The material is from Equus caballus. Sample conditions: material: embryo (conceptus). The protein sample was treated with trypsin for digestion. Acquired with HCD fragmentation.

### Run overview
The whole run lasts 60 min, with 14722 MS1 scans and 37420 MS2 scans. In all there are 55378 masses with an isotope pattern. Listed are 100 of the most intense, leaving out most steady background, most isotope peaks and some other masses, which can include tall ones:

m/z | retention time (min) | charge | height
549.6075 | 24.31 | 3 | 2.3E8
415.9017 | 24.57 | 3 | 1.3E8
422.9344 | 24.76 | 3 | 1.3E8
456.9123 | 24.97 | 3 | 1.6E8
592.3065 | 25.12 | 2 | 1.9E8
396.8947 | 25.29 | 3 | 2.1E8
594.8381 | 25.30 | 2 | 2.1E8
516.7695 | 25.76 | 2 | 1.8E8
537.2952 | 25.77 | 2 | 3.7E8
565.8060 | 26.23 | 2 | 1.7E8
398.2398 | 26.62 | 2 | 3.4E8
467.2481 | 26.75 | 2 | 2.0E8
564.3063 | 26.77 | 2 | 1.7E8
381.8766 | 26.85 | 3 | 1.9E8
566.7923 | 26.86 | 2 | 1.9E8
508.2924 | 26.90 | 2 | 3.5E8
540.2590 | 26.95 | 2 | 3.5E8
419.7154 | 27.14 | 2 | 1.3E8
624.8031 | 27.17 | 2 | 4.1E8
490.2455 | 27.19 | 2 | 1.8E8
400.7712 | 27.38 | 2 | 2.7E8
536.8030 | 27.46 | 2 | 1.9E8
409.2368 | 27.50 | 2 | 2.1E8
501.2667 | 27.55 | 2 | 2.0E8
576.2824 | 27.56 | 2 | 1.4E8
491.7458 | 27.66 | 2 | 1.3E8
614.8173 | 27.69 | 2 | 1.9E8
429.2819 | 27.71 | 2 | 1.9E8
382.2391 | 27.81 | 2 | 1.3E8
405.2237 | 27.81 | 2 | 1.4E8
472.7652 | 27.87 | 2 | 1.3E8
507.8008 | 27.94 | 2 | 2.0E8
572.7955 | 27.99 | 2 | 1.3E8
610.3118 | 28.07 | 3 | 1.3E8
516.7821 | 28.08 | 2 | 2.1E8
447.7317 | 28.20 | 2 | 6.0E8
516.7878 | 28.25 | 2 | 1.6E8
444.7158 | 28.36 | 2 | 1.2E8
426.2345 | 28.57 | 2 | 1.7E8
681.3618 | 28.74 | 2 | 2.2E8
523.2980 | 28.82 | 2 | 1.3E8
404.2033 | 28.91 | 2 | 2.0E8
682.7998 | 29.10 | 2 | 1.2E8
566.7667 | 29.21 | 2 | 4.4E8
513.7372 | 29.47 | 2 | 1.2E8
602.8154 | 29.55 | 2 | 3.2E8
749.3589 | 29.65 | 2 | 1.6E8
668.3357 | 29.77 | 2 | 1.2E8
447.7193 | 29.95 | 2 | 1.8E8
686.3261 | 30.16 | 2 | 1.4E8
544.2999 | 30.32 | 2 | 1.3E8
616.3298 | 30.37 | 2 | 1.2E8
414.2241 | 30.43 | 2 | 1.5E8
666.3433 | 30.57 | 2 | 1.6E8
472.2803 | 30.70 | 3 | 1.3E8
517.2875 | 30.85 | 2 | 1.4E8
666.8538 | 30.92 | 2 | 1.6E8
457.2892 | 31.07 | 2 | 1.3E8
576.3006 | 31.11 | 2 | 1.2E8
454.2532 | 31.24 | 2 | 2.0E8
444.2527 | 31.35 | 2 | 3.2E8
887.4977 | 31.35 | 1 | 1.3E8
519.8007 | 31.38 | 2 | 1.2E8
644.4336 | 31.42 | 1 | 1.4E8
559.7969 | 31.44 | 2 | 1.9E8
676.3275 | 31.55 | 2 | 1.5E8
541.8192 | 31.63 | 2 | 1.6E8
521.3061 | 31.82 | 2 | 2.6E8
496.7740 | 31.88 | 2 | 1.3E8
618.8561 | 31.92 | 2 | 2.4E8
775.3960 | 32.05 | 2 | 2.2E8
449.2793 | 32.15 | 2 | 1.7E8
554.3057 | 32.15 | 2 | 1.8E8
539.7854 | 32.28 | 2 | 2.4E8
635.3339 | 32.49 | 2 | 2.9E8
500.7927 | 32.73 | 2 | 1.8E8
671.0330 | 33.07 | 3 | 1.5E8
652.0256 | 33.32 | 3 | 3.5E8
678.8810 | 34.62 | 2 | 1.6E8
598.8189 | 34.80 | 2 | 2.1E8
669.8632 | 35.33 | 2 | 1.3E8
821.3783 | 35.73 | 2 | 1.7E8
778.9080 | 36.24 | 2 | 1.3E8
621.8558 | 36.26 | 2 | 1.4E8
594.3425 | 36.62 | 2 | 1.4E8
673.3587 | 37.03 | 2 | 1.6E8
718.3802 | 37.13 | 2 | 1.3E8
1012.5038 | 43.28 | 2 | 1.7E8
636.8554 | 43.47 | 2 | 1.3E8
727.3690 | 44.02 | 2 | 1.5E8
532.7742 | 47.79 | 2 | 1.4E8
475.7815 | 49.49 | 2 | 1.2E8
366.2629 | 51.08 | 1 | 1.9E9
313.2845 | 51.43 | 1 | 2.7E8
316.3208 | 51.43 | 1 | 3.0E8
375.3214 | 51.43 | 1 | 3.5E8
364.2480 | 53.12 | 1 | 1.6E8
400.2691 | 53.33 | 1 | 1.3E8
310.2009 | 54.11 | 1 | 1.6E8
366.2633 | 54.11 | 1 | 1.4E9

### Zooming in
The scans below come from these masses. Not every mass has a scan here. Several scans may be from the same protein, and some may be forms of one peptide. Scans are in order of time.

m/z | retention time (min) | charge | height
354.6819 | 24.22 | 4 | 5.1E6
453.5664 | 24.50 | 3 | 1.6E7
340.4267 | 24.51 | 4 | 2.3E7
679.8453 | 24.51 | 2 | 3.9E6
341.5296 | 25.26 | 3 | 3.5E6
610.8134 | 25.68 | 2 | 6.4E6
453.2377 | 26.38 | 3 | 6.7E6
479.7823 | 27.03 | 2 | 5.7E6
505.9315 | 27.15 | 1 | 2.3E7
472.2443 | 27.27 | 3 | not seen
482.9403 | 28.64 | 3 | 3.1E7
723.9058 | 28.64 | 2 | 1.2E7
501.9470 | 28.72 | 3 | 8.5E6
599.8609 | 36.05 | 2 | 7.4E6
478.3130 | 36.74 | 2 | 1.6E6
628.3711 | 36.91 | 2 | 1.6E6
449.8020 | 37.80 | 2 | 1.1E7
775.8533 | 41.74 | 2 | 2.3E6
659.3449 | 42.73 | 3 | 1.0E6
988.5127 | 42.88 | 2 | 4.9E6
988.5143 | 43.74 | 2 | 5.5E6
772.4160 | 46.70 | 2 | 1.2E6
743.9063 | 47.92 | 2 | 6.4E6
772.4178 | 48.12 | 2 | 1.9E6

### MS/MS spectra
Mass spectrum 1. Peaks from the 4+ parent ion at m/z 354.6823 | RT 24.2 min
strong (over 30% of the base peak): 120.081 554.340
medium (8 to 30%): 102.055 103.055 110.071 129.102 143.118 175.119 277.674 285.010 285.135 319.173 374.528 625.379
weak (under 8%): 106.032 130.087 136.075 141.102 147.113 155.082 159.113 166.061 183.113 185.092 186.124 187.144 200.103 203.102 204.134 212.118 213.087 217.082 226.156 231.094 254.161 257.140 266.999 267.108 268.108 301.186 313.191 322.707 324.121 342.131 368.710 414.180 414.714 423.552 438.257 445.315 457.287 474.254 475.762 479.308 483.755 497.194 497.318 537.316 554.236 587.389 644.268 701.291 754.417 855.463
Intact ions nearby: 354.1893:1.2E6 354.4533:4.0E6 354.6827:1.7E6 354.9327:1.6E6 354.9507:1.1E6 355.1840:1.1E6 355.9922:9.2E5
Ranked matches: no peptide assigned

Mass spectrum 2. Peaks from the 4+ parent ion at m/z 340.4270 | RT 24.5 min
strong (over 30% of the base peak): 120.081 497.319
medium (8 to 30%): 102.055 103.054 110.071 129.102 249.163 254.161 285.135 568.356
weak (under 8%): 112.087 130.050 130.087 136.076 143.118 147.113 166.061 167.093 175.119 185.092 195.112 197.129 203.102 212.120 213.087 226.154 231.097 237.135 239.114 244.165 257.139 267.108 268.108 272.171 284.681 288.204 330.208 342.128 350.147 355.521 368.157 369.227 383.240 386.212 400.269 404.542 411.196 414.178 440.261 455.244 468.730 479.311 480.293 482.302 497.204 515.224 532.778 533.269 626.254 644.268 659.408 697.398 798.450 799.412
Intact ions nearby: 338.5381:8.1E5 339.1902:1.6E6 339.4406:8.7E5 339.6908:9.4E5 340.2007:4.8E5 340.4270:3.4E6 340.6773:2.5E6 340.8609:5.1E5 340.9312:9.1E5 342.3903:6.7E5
Ranked matches:
  FFHETEAPRPK - high, 99%
Protein: NADH dehydrogenase [ubiquinone] 1 alpha subcomplex subunit 6 (NDUFA6, A0A9L0T724)
Peak assignments: 147.113: y1 | 244.165: y2 | 400.269: y3 | 497.319: y4 | 249.163: y4^2 | 568.356: y5 | 284.681: y5^2 | 697.398: y6 | 798.450: y7 | 532.778: y9^2 | 355.521: y9^3 | 404.542: y10^3 | 129.102: y1-18 | 130.087: y1-17 | 226.154: y2-18 | 383.240: y3-17 | 479.311: y4-18 | 480.293: y4-17 | 455.244: y8-18^2 | 203.102: ET-28 internal | 213.087: ET-18 internal | 231.097: ET internal | 239.114: HE-28 internal | 254.161: PR internal | 257.139: FH-28 internal | 267.108: HE internal | 285.135: FH internal | 350.147: HET-18 internal | 368.157: HET internal | 414.178: FHE internal | 515.224: FHET internal | 102.055: imm. E | 110.071: imm. H | 112.087: imm. R-17 | 120.081: imm. F

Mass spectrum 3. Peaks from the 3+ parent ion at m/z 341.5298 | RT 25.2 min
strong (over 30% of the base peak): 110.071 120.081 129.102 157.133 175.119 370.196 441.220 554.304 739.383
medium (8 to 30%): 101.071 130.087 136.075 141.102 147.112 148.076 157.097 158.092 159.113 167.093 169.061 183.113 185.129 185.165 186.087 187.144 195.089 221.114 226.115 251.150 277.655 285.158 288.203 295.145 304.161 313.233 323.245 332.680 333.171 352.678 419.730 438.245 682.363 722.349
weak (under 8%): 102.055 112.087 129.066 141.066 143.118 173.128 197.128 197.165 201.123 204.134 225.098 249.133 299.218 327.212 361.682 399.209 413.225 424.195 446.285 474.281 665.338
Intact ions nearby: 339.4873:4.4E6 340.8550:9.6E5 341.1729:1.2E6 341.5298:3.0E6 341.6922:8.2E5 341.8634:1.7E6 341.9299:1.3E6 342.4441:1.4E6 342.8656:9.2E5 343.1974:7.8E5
Ranked matches:
  ALVGQLHER - high, 99%
Protein: Methylcrotonoyl-CoA carboxylase beta chain, mitochondrial (MCCC2, A0A9L0TPF2)
Peak assignments: 175.119: y1 | 304.161: y2 | 441.220: y3 | 221.114: y3^2 | 554.304: y4 | 277.655: y4^2 | 682.363: y5 | 739.383: y6 | 370.196: y6^2 | 419.730: y7^2 | 185.129: b2 | 158.092: y1-17 | 424.195: y3-17 | 665.338: y5-17 | 332.680: y5-18^2 | 333.171: y5-17^2 | 361.682: y6-17^2 | 157.133: a2 | 129.102: VG-28 internal | 157.097: VG internal | 186.087: GQ internal | 251.150: LH internal | 285.158: VGQ internal | 101.071: imm. Q | 102.055: imm. E | 110.071: imm. H | 112.087: imm. R-17

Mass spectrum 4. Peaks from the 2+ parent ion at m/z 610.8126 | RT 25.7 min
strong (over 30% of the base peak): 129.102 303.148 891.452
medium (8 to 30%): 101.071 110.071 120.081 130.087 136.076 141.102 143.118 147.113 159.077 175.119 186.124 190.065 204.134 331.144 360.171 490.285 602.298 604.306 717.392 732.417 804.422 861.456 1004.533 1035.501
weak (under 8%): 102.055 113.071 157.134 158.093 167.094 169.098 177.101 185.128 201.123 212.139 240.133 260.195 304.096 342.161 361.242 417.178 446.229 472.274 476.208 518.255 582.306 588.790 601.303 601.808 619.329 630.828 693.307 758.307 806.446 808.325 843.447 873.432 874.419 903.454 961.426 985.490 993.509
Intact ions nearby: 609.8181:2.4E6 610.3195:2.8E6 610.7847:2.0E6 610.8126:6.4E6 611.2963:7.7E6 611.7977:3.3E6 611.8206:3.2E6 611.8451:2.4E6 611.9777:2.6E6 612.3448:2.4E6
Ranked matches: none found

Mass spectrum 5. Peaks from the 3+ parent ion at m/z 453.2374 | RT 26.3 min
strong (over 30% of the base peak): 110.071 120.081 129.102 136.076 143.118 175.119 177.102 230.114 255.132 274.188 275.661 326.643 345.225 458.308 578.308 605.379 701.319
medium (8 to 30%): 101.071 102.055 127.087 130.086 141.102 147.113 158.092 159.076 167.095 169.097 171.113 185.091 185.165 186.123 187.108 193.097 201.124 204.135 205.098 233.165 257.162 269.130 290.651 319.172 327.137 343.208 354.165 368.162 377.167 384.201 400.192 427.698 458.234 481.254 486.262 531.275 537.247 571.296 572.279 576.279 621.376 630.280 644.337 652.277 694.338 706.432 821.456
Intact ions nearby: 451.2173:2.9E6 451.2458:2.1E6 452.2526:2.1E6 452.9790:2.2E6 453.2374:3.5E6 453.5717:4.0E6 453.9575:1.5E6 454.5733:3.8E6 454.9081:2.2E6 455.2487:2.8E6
Ranked matches:
  NREHDTFLAVR - high, 99%
Protein: Lectin, mannose binding 2 (LMAN2, F6Q8G7)
Peak assignments: 175.119: y1 | 274.188: y2 | 345.225: y3 | 458.308: y4 | 605.379: y5 | 706.432: y6 | 821.456: y7 | 400.192: b3 | 537.247: b4 | 269.130: b4^2 | 652.277: b5 | 326.643: b5^2 | 377.167: b6^2 | 158.092: y1-17 | 257.162: y2-17 | 368.162: b6-18^2 | 143.118: AV-28 internal | 171.113: AV internal | 102.055: imm. E | 110.071: imm. H | 120.081: imm. F

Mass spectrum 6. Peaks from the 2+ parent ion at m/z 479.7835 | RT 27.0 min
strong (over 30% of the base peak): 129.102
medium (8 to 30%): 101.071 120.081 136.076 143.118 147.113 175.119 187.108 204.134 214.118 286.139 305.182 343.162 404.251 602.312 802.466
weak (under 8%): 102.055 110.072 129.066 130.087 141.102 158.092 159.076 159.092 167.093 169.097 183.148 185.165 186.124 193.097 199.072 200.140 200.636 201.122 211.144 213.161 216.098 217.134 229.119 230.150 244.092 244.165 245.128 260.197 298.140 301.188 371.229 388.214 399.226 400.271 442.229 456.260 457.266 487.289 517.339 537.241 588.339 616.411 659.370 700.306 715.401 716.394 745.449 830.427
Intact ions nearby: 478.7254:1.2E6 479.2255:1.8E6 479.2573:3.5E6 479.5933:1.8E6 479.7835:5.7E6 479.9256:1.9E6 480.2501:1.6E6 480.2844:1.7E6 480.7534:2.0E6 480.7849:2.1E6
Ranked matches:
  KLEEVVNK - very low, 30%
  GGVEIVKEK - very low, 20%
  anything else - low, 50%
Protein: Zinc finger CCCH domain-containing protein 15 (ZC3H15, A0A9L0TA24), if the peptide is right
Peak assignments, assuming the first: 147.113: y1 | 230.150: y4^2 | 588.339: y5 | 371.229: b3 | 129.102: y1-18 | 130.087: y1-17 | 102.055: imm. E

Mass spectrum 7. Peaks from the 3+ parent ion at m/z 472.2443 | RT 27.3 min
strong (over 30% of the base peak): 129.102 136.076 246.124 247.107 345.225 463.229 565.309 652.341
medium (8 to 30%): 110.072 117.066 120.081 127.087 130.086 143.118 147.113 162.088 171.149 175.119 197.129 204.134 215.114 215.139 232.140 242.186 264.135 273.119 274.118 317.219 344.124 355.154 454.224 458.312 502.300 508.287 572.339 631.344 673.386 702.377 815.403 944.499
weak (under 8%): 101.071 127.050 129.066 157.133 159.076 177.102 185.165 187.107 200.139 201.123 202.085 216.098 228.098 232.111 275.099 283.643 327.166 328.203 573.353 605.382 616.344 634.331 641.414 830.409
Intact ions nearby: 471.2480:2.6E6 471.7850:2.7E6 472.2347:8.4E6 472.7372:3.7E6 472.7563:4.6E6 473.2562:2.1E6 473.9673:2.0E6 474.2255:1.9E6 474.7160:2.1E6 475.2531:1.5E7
Ranked matches:
  NREH(+57.02)DTFLAVR - very low, 15%
  NREHD(+57.02)TFLAVR - very low, 10%
  NRE(+57.02)HDTFLAVR - very low, 10%
  anything else - medium, 65%
Protein: Lectin, mannose binding 2 (LMAN2, F6Q8G7), if the peptide is right
Peak assignments, assuming the first: 175.119: y1 | 345.225: y3 | 458.312: y4 | 605.382: y5 | 355.154: b5^2 | 110.072: imm. H | 120.081: imm. F

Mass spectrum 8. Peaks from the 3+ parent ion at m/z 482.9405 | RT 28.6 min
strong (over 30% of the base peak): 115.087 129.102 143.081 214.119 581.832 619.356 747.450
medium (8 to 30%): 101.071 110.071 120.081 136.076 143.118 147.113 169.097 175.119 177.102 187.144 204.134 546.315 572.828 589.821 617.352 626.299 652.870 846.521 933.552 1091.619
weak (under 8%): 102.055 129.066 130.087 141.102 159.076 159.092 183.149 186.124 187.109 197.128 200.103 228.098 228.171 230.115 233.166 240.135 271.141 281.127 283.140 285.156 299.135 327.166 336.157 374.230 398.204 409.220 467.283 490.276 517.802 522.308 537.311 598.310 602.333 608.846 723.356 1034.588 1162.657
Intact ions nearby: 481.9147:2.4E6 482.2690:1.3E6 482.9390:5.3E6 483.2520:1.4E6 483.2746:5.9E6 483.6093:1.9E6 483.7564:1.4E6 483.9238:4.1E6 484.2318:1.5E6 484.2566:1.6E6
Ranked matches:
  AAAAAGTSVKPIFSR - high, 99%
Protein: NADH dehydrogenase [ubiquinone] 1 alpha subcomplex subunit 6 (NDUFA6, A0A9L0T724)
Peak assignments: 175.119: y1 | 409.220: y3 | 522.308: y4 | 619.356: y5 | 747.450: y6 | 374.230: y6^2 | 846.521: y7 | 933.552: y8 | 467.283: y8^2 | 517.802: y9^2 | 1091.619: y10 | 546.315: y10^2 | 1162.657: y11 | 581.832: y11^2 | 617.352: y12^2 | 652.870: y13^2 | 143.081: b2 | 214.119: b3 | 285.156: b4 | 602.333: y5-17 | 537.311: y10-18^2 | 572.828: y11-18^2 | 115.087: a2 | 186.124: a3 | 101.071: AG-28 internal | 129.066: AG internal | 159.076: GT internal | 169.097: SV-18 internal | 187.109: SV internal | 200.103: AAG internal | 228.171: VK internal | 230.115: AGT internal | 271.141: AAAG internal | 120.081: imm. F

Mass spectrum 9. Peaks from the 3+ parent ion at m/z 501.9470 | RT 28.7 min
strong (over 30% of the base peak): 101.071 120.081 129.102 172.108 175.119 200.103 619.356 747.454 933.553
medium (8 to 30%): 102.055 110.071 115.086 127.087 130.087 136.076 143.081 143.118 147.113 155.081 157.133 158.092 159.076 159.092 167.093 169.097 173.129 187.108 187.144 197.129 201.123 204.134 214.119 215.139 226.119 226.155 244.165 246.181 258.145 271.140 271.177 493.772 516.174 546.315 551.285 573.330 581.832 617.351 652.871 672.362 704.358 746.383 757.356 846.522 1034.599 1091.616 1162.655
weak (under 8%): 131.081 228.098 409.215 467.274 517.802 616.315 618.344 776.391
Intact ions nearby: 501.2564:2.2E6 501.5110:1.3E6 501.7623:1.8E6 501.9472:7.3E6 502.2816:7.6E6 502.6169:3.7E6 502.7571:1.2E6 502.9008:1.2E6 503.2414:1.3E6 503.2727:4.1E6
Compared with scan 8, the neutral mass is about 57.02 Da heavier. Recurring here: that scan's y8^2, y9^2, y10, y10^2, y11, y11^2, y12^2 and y13^2. Moved by the same mass: that scan's b2 to 200.103, b3 to 271.140.
Ranked matches:
  (+57.02)-AAAAAGTSVKPIFSR - low, 60%
  anything else - low, 40%
Protein: NADH dehydrogenase [ubiquinone] 1 alpha subcomplex subunit 6 (NDUFA6, A0A9L0T724), if the peptide is right
Peak assignments: 175.119: y1 | 409.215: y3 | 619.356: y5 | 747.454: y6 | 846.522: y7 | 933.553: y8 | 467.274: y8^2 | 1034.599: y9 | 517.802: y9^2 | 1091.616: y10 | 546.315: y10^2 | 1162.655: y11 | 581.832: y11^2 | 617.351: y12^2 | 652.871: y13^2 | 200.103: b2 | 271.140: b3 | 158.092: y1-17 | 101.071: a1 | 172.108: a2 | 115.086: AA-28 internal | 131.081: GT-28 internal | 143.081: AA internal | 159.076: GT internal | 169.097: SV-18 internal | 187.108: SV internal | 214.119: AAA internal | 226.155: KP internal | 120.081: imm. F

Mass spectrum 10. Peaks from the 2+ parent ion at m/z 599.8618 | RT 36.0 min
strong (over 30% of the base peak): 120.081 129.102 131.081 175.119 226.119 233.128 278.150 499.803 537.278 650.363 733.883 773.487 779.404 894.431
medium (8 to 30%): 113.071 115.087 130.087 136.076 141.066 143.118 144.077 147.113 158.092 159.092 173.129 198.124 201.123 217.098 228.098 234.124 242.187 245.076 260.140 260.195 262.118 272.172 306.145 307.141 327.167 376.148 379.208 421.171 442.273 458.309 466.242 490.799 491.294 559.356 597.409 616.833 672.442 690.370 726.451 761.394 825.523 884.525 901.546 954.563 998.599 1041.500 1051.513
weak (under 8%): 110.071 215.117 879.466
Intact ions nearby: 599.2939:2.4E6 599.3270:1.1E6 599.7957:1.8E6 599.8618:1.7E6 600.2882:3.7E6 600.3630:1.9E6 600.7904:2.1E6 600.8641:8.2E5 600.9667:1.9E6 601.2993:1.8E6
Ranked matches:
  LSPQTLTAIVR - high, 99%
Protein: Grancalcin (GCA, F7BK61)
Peak assignments: 175.119: y1 | 458.309: y4 | 559.356: y5 | 672.442: y6 | 773.487: y7 | 901.546: y8 | 998.599: y9 | 499.803: y9^2 | 201.123: b2 | 158.092: y1-17 | 884.525: y8-17 | 442.273: y8-18^2 | 490.799: y9-18^2 | 491.294: y9-17^2 | 173.129: a2 | 327.167: PQT internal

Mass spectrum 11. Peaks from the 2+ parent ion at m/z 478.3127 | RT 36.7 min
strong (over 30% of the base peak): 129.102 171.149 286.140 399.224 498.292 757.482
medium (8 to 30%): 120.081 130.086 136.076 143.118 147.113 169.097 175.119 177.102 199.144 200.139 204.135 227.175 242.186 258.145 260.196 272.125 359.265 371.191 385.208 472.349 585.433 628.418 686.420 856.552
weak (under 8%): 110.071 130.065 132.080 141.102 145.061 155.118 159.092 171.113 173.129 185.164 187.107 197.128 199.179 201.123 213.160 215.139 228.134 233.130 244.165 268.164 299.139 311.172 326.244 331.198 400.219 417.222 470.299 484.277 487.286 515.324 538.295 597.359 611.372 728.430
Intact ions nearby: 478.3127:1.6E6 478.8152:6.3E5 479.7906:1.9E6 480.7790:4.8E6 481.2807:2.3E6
Ranked matches:
  VVD(+57.02)LLVIK - fairly high, 90%
Protein: NADH dehydrogenase [ubiquinone] 1 alpha subcomplex subunit 6 (NDUFA6, A0A9L0T724)
Peak assignments: 147.113: y1 | 260.196: y2 | 359.265: y3 | 472.349: y4 | 585.433: y5 | 757.482: y6 | 856.552: y7 | 199.144: b2 | 371.191: b3 | 484.277: b4 | 597.359: b5 | 129.102: y1-18 | 130.086: y1-17 | 242.186: y2-18 | 171.149: a2 | 326.244: LLV internal | 385.208: VD(+57.02)L internal | 399.224: D(+57.02)LL internal | 498.292: VD(+57.02)LL internal

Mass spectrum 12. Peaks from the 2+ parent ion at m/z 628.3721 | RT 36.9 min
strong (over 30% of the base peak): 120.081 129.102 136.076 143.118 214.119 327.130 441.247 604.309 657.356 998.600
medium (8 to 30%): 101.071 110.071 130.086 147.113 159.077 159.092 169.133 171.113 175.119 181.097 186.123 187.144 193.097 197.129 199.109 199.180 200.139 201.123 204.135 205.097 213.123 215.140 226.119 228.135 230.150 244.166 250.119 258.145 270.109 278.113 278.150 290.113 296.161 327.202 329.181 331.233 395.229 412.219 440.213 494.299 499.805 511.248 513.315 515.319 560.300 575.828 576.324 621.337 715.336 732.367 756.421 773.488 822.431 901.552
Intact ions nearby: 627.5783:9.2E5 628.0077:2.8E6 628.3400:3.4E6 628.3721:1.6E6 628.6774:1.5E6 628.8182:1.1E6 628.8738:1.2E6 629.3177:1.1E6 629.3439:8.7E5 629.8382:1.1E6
Compared with scan 10, the neutral mass is about 57.02 Da heavier. Shared peaks include scan 10's y1, y7, y8, y9 and y9^2. Shifted by that mass: that scan's b2 to 258.145.
Ranked matches:
  (+57.02)-LSPQTLTAIVR - fairly high, 85%
  anything else - very low, 15%
Protein: Grancalcin (GCA, F7BK61)
Peak assignments: 175.119: y1 | 773.488: y7 | 901.552: y8 | 998.600: y9 | 499.805: y9^2 | 171.113: b1 | 258.145: b2 | 143.118: a1 | 230.150: a2 | 327.202: a3 | 101.071: imm. Q

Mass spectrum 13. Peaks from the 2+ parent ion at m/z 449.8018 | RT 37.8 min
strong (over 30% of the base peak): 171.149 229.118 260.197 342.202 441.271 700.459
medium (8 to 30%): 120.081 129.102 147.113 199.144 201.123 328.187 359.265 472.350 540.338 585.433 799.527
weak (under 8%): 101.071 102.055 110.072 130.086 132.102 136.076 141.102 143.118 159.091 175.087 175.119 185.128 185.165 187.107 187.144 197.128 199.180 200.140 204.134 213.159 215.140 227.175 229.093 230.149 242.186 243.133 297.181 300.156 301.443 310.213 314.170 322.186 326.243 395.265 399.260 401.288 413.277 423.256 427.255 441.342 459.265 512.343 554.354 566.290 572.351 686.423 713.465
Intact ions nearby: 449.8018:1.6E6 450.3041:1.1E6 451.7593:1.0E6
Against scan 11, the neutral mass is about 57.02 Da lighter. The peaks in common include that scan's b2, y1, y2, y3, y4 and y5. Shifted by that mass: scan 11's b3 to 314.170, b4 to 427.255, b5 to 540.338, y6 to 700.459, y7 to 799.527.
Ranked matches:
  VVDLLVIK - high, 99%
Protein: NADH dehydrogenase [ubiquinone] 1 alpha subcomplex subunit 6 (NDUFA6, A0A9L0T724)
Peak assignments: 147.113: y1 | 260.197: y2 | 359.265: y3 | 472.350: y4 | 585.433: y5 | 700.459: y6 | 799.527: y7 | 199.144: b2 | 314.170: b3 | 427.255: b4 | 540.338: b5 | 129.102: y1-18 | 130.086: y1-17 | 242.186: y2-18 | 171.149: a2 | 399.260: a4 | 512.343: a5 | 185.165: LV-28 internal | 199.180: LL-28 internal | 201.123: DL-28 internal | 213.159: LV internal | 227.175: LL internal | 229.118: DL internal | 326.243: LLV internal | 328.187: VDL internal | 342.202: DLL internal | 441.271: VDLL internal

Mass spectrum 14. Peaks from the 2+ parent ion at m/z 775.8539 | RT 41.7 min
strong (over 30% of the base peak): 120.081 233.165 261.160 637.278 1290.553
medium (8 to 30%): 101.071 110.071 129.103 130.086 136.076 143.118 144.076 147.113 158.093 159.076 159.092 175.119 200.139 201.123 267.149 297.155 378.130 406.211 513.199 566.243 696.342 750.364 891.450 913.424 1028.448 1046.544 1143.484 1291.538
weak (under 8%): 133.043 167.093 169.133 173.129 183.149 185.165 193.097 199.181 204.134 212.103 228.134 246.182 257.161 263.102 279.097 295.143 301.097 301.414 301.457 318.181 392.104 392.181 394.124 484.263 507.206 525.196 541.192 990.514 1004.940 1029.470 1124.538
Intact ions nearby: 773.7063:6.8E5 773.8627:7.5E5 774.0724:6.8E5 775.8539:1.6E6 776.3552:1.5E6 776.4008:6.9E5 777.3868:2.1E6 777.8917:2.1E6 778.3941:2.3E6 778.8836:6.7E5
Ranked matches:
  IFFDDYIAC(+57.02)C(+57.02)VK - high, 99%
Protein: Grancalcin (GCA, F7BK61)
Peak assignments: 147.113: y1 | 246.182: y2 | 406.211: y3 | 566.243: y4 | 637.278: y5 | 750.364: y6 | 913.424: y7 | 1028.448: y8 | 1143.484: y9 | 1290.553: y10 | 261.160: b2 | 129.103: y1-18 | 130.086: y1-17 | 233.165: a2 | 263.102: FD internal | 267.149: FF-28 internal | 279.097: DY internal | 295.143: FF internal | 378.130: FDD internal | 392.104: AC(+57.02)C(+57.02) internal | 392.181: DYI internal | 394.124: DDY internal | 507.206: DDYI internal | 525.196: FFDD internal | 541.192: FDDY internal | 120.081: imm. F | 133.043: imm. C(cam) | 136.076: imm. Y

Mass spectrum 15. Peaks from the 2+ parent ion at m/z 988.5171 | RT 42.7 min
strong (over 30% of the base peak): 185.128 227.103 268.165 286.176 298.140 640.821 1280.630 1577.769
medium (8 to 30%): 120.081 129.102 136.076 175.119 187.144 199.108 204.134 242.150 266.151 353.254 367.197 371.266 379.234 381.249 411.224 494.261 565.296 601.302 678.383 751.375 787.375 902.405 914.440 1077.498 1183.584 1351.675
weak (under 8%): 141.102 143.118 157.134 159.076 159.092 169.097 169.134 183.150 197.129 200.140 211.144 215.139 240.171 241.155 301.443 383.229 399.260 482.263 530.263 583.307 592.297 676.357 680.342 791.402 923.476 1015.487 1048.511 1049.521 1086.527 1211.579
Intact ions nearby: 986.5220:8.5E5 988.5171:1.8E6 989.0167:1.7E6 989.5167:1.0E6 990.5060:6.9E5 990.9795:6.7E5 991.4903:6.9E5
Ranked matches: unassigned

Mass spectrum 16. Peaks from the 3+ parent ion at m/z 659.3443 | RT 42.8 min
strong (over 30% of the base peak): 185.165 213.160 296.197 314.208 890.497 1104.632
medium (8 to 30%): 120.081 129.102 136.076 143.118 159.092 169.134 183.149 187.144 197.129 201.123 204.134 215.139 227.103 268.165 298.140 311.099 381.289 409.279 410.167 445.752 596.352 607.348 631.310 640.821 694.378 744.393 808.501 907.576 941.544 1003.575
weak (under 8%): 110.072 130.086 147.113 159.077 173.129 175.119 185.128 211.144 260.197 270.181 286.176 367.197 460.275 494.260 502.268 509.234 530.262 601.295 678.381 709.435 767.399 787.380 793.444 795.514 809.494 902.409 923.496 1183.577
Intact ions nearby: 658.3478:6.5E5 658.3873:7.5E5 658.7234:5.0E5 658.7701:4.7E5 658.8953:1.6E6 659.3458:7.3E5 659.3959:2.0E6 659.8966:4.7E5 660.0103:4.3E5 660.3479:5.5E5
Ranked matches: none found

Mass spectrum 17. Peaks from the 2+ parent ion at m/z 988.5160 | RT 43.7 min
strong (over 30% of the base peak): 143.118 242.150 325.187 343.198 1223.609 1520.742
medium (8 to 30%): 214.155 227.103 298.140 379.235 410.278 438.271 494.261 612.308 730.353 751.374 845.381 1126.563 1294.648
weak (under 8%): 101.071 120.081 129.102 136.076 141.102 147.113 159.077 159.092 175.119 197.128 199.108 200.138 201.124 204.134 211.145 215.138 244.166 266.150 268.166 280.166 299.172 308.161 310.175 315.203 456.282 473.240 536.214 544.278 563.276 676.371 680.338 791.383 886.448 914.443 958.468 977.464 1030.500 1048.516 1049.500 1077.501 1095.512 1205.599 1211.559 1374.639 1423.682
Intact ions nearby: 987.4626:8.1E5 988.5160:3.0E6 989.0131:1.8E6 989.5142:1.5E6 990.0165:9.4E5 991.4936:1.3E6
Ranked matches:
  (+57.02)-LATLPEAPPAIDWAYYK - medium, 75%
  anything else - very low, 25%
Protein: ATP synthase peripheral stalk subunit d (ATP5PD, A0A9L0TAI0), if the peptide is right
Peak assignments: 147.113: y1 | 310.175: y2 | 473.240: y3 | 544.278: y4 | 730.353: y5 | 845.381: y6 | 958.468: y7 | 1126.563: y9 | 1223.609: y10 | 612.308: y10^2 | 1294.648: y11 | 1423.682: y12 | 1520.742: y13 | 242.150: b2 | 343.198: b3 | 456.282: b4 | 129.102: y1-18 | 1205.599: y10-18 | 325.187: b3-18 | 438.271: b4-18 | 143.118: a1 | 214.155: a2 | 315.203: a3 | 197.128: TL-18 internal | 199.108: PE-28 internal | 211.145: LP internal | 215.138: TL internal | 227.103: PE internal | 266.150: APP internal | 298.140: PEA internal | 379.235: PPAI internal | 494.261: PPAID internal | 536.214: DWAY internal | 680.338: PPAIDW internal | 136.076: imm. Y | 159.092: imm. W

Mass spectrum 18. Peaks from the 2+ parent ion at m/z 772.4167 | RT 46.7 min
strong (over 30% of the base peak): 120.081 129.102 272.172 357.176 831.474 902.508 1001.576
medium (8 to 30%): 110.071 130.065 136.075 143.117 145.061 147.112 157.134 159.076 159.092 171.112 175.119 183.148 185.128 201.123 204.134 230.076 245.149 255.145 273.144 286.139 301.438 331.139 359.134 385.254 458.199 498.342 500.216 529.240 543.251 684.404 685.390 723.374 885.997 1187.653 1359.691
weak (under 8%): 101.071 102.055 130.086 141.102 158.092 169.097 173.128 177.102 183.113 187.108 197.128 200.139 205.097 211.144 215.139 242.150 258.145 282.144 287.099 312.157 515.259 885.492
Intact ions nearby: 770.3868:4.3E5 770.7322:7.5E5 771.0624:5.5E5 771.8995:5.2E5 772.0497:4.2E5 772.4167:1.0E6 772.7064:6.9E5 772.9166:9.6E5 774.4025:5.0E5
Ranked matches:
  AID(+57.02)WVAFGEIIPR - medium, 75%
  (+57.02)-AIDWVAFGEIIPR - very low, 15%
Protein: ATP synthase peripheral stalk subunit d (ATP5PD, A0A9L0TAI0)
Peak assignments, assuming the first: 175.119: y1 | 272.172: y2 | 385.254: y3 | 498.342: y4 | 684.404: y6 | 831.474: y7 | 902.508: y8 | 1001.576: y9 | 1187.653: y10 | 1359.691: y11 | 185.128: b2 | 357.176: b3 | 543.251: b4 | 158.092: y1-17 | 255.145: y2-17 | 885.492: y8-17 | 157.134: a2 | 515.259: a4 | 143.117: VA-28 internal | 171.112: VA internal | 177.102: FG-28 internal | 183.148: IP-28 internal | 205.097: FG internal | 211.144: IP internal | 258.145: ID(+57.02)-28 internal | 286.139: ID(+57.02) internal | 331.139: D(+57.02)W-28 internal | 359.134: D(+57.02)W internal | 458.199: D(+57.02)WV internal | 529.240: D(+57.02)WVA internal | 102.055: imm. E | 120.081: imm. F | 159.092: imm. W

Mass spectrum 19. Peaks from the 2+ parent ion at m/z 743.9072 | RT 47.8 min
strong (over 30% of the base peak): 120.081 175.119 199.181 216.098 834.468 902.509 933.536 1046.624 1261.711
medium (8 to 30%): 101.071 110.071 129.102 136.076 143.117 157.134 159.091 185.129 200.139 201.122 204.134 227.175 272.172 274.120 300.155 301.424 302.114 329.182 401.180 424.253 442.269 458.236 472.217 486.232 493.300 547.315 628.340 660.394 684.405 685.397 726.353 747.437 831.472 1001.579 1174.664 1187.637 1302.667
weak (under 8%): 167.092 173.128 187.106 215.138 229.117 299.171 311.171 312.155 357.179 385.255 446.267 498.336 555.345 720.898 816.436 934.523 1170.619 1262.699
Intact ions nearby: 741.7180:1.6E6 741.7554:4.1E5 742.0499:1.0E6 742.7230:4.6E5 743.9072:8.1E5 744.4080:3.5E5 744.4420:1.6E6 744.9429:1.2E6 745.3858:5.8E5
Ranked matches:
  AIDWVAFGEIIPR - high, 99%
Protein: ATP synthase peripheral stalk subunit d (ATP5PD, A0A9L0TAI0)
Peak assignments: 175.119: y1 | 272.172: y2 | 385.255: y3 | 498.336: y4 | 684.405: y6 | 831.472: y7 | 902.509: y8 | 1001.579: y9 | 185.129: b2 | 300.155: b3 | 486.232: b4 | 157.134: a2 | 401.180: DWV internal | 472.217: DWVA internal | 120.081: imm. F | 159.091: imm. W
Likely co-fragmented peptide: LISQIVSSITASLR/2 at m/z 744.44, with 227.175: b2 | 442.269: b4 | 747.437: y7 | 834.468: y8 | 933.536: y9 | 1046.624: y10 | 1261.711: y12

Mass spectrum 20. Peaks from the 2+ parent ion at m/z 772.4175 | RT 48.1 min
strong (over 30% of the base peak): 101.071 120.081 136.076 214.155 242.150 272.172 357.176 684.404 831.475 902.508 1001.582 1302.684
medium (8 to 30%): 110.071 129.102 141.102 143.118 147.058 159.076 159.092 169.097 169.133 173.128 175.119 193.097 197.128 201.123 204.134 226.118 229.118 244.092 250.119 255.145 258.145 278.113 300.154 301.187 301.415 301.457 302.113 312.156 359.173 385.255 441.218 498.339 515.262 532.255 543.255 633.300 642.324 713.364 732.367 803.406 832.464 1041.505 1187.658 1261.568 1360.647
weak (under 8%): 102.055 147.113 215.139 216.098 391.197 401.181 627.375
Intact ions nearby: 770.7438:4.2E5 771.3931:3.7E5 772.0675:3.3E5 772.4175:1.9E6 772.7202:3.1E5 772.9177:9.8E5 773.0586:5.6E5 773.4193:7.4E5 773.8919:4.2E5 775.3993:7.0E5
Compared with scan 19, the neutral mass is about 57.02 Da heavier. The peaks in common include that scan's y1, y2, y3, y4, y6, y7, y8 and y9. Shifted by that mass: scan 19's b2 to 242.150, b3 to 357.176, b4 to 543.255.
Ranked matches:
  (+57.02)-AIDWVAFGEIIPR - medium, 70%
  anything else - very low, 30%
Protein: ATP synthase peripheral stalk subunit d (ATP5PD, A0A9L0TAI0), if the peptide is right
Peak assignments: 175.119: y1 | 272.172: y2 | 385.255: y3 | 498.339: y4 | 684.404: y6 | 831.475: y7 | 902.508: y8 | 1001.582: y9 | 1187.658: y10 | 1302.684: y11 | 242.150: b2 | 357.176: b3 | 543.255: b4 | 642.324: b5 | 713.364: b6 | 255.145: y2-17 | 101.071: a1 | 214.155: a2 | 515.262: a4 | 201.123: ID-28 internal | 229.118: ID internal | 300.154: GEI internal | 302.113: DW internal | 401.181: DWV internal | 102.055: imm. E | 120.081: imm. F | 159.092: imm. W

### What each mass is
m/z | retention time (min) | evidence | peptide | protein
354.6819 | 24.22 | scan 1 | unlabelled | -
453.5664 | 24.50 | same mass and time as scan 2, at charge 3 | FFHETEAPRPK | NDUFA6
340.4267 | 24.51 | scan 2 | FFHETEAPRPK | NDUFA6
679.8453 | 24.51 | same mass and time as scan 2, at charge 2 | FFHETEAPRPK | NDUFA6
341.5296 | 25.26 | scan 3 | ALVGQLHER | MCCC2
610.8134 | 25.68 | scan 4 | unlabelled | -
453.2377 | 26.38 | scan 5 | NREHDTFLAVR | LMAN2
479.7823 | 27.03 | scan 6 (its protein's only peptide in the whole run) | KLEEVVNK (only a guess) | ZC3H15, if the peptide is right (rests on one peptide)
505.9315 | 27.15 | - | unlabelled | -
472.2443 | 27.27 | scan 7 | NREH(+57.02)DTFLAVR (only a guess) | LMAN2, if the peptide is right
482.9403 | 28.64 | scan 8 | AAAAAGTSVKPIFSR | NDUFA6
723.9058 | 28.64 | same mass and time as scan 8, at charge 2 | AAAAAGTSVKPIFSR | NDUFA6
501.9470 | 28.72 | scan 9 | (+57.02)-AAAAAGTSVKPIFSR (uncertain) | NDUFA6, if the peptide is right
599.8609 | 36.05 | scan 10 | LSPQTLTAIVR | GCA
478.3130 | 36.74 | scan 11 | VVD(+57.02)LLVIK | NDUFA6
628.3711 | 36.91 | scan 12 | (+57.02)-LSPQTLTAIVR | GCA
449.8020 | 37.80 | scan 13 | VVDLLVIK | NDUFA6
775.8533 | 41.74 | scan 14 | IFFDDYIAC(+57.02)C(+57.02)VK | GCA
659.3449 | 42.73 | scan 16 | unlabelled | -
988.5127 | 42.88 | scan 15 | unlabelled | -
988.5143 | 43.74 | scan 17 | (+57.02)-LATLPEAPPAIDWAYYK (uncertain) | ATP5PD, if the peptide is right
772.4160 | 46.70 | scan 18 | AID(+57.02)WVAFGEIIPR (site uncertain) | ATP5PD
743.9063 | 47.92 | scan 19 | AIDWVAFGEIIPR | ATP5PD
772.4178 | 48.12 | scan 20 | (+57.02)-AIDWVAFGEIIPR (uncertain) | ATP5PD, if the peptide is right

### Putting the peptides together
- Scans 2, 8, 11 and 13: 3 peptides of NADH dehydrogenase [ubiquinone] 1 alpha subcomplex subunit 6 (NDUFA6, A0A9L0T724). These scans cover residues 148-162, 217-224 and 245-255 of its 267 residues. Scan 9 may belong here too.
- Scans 10, 12 and 14: 2 peptides of Grancalcin (GCA, F7BK61). These scans cover residues 158-168 and 176-187 of its 235 residues.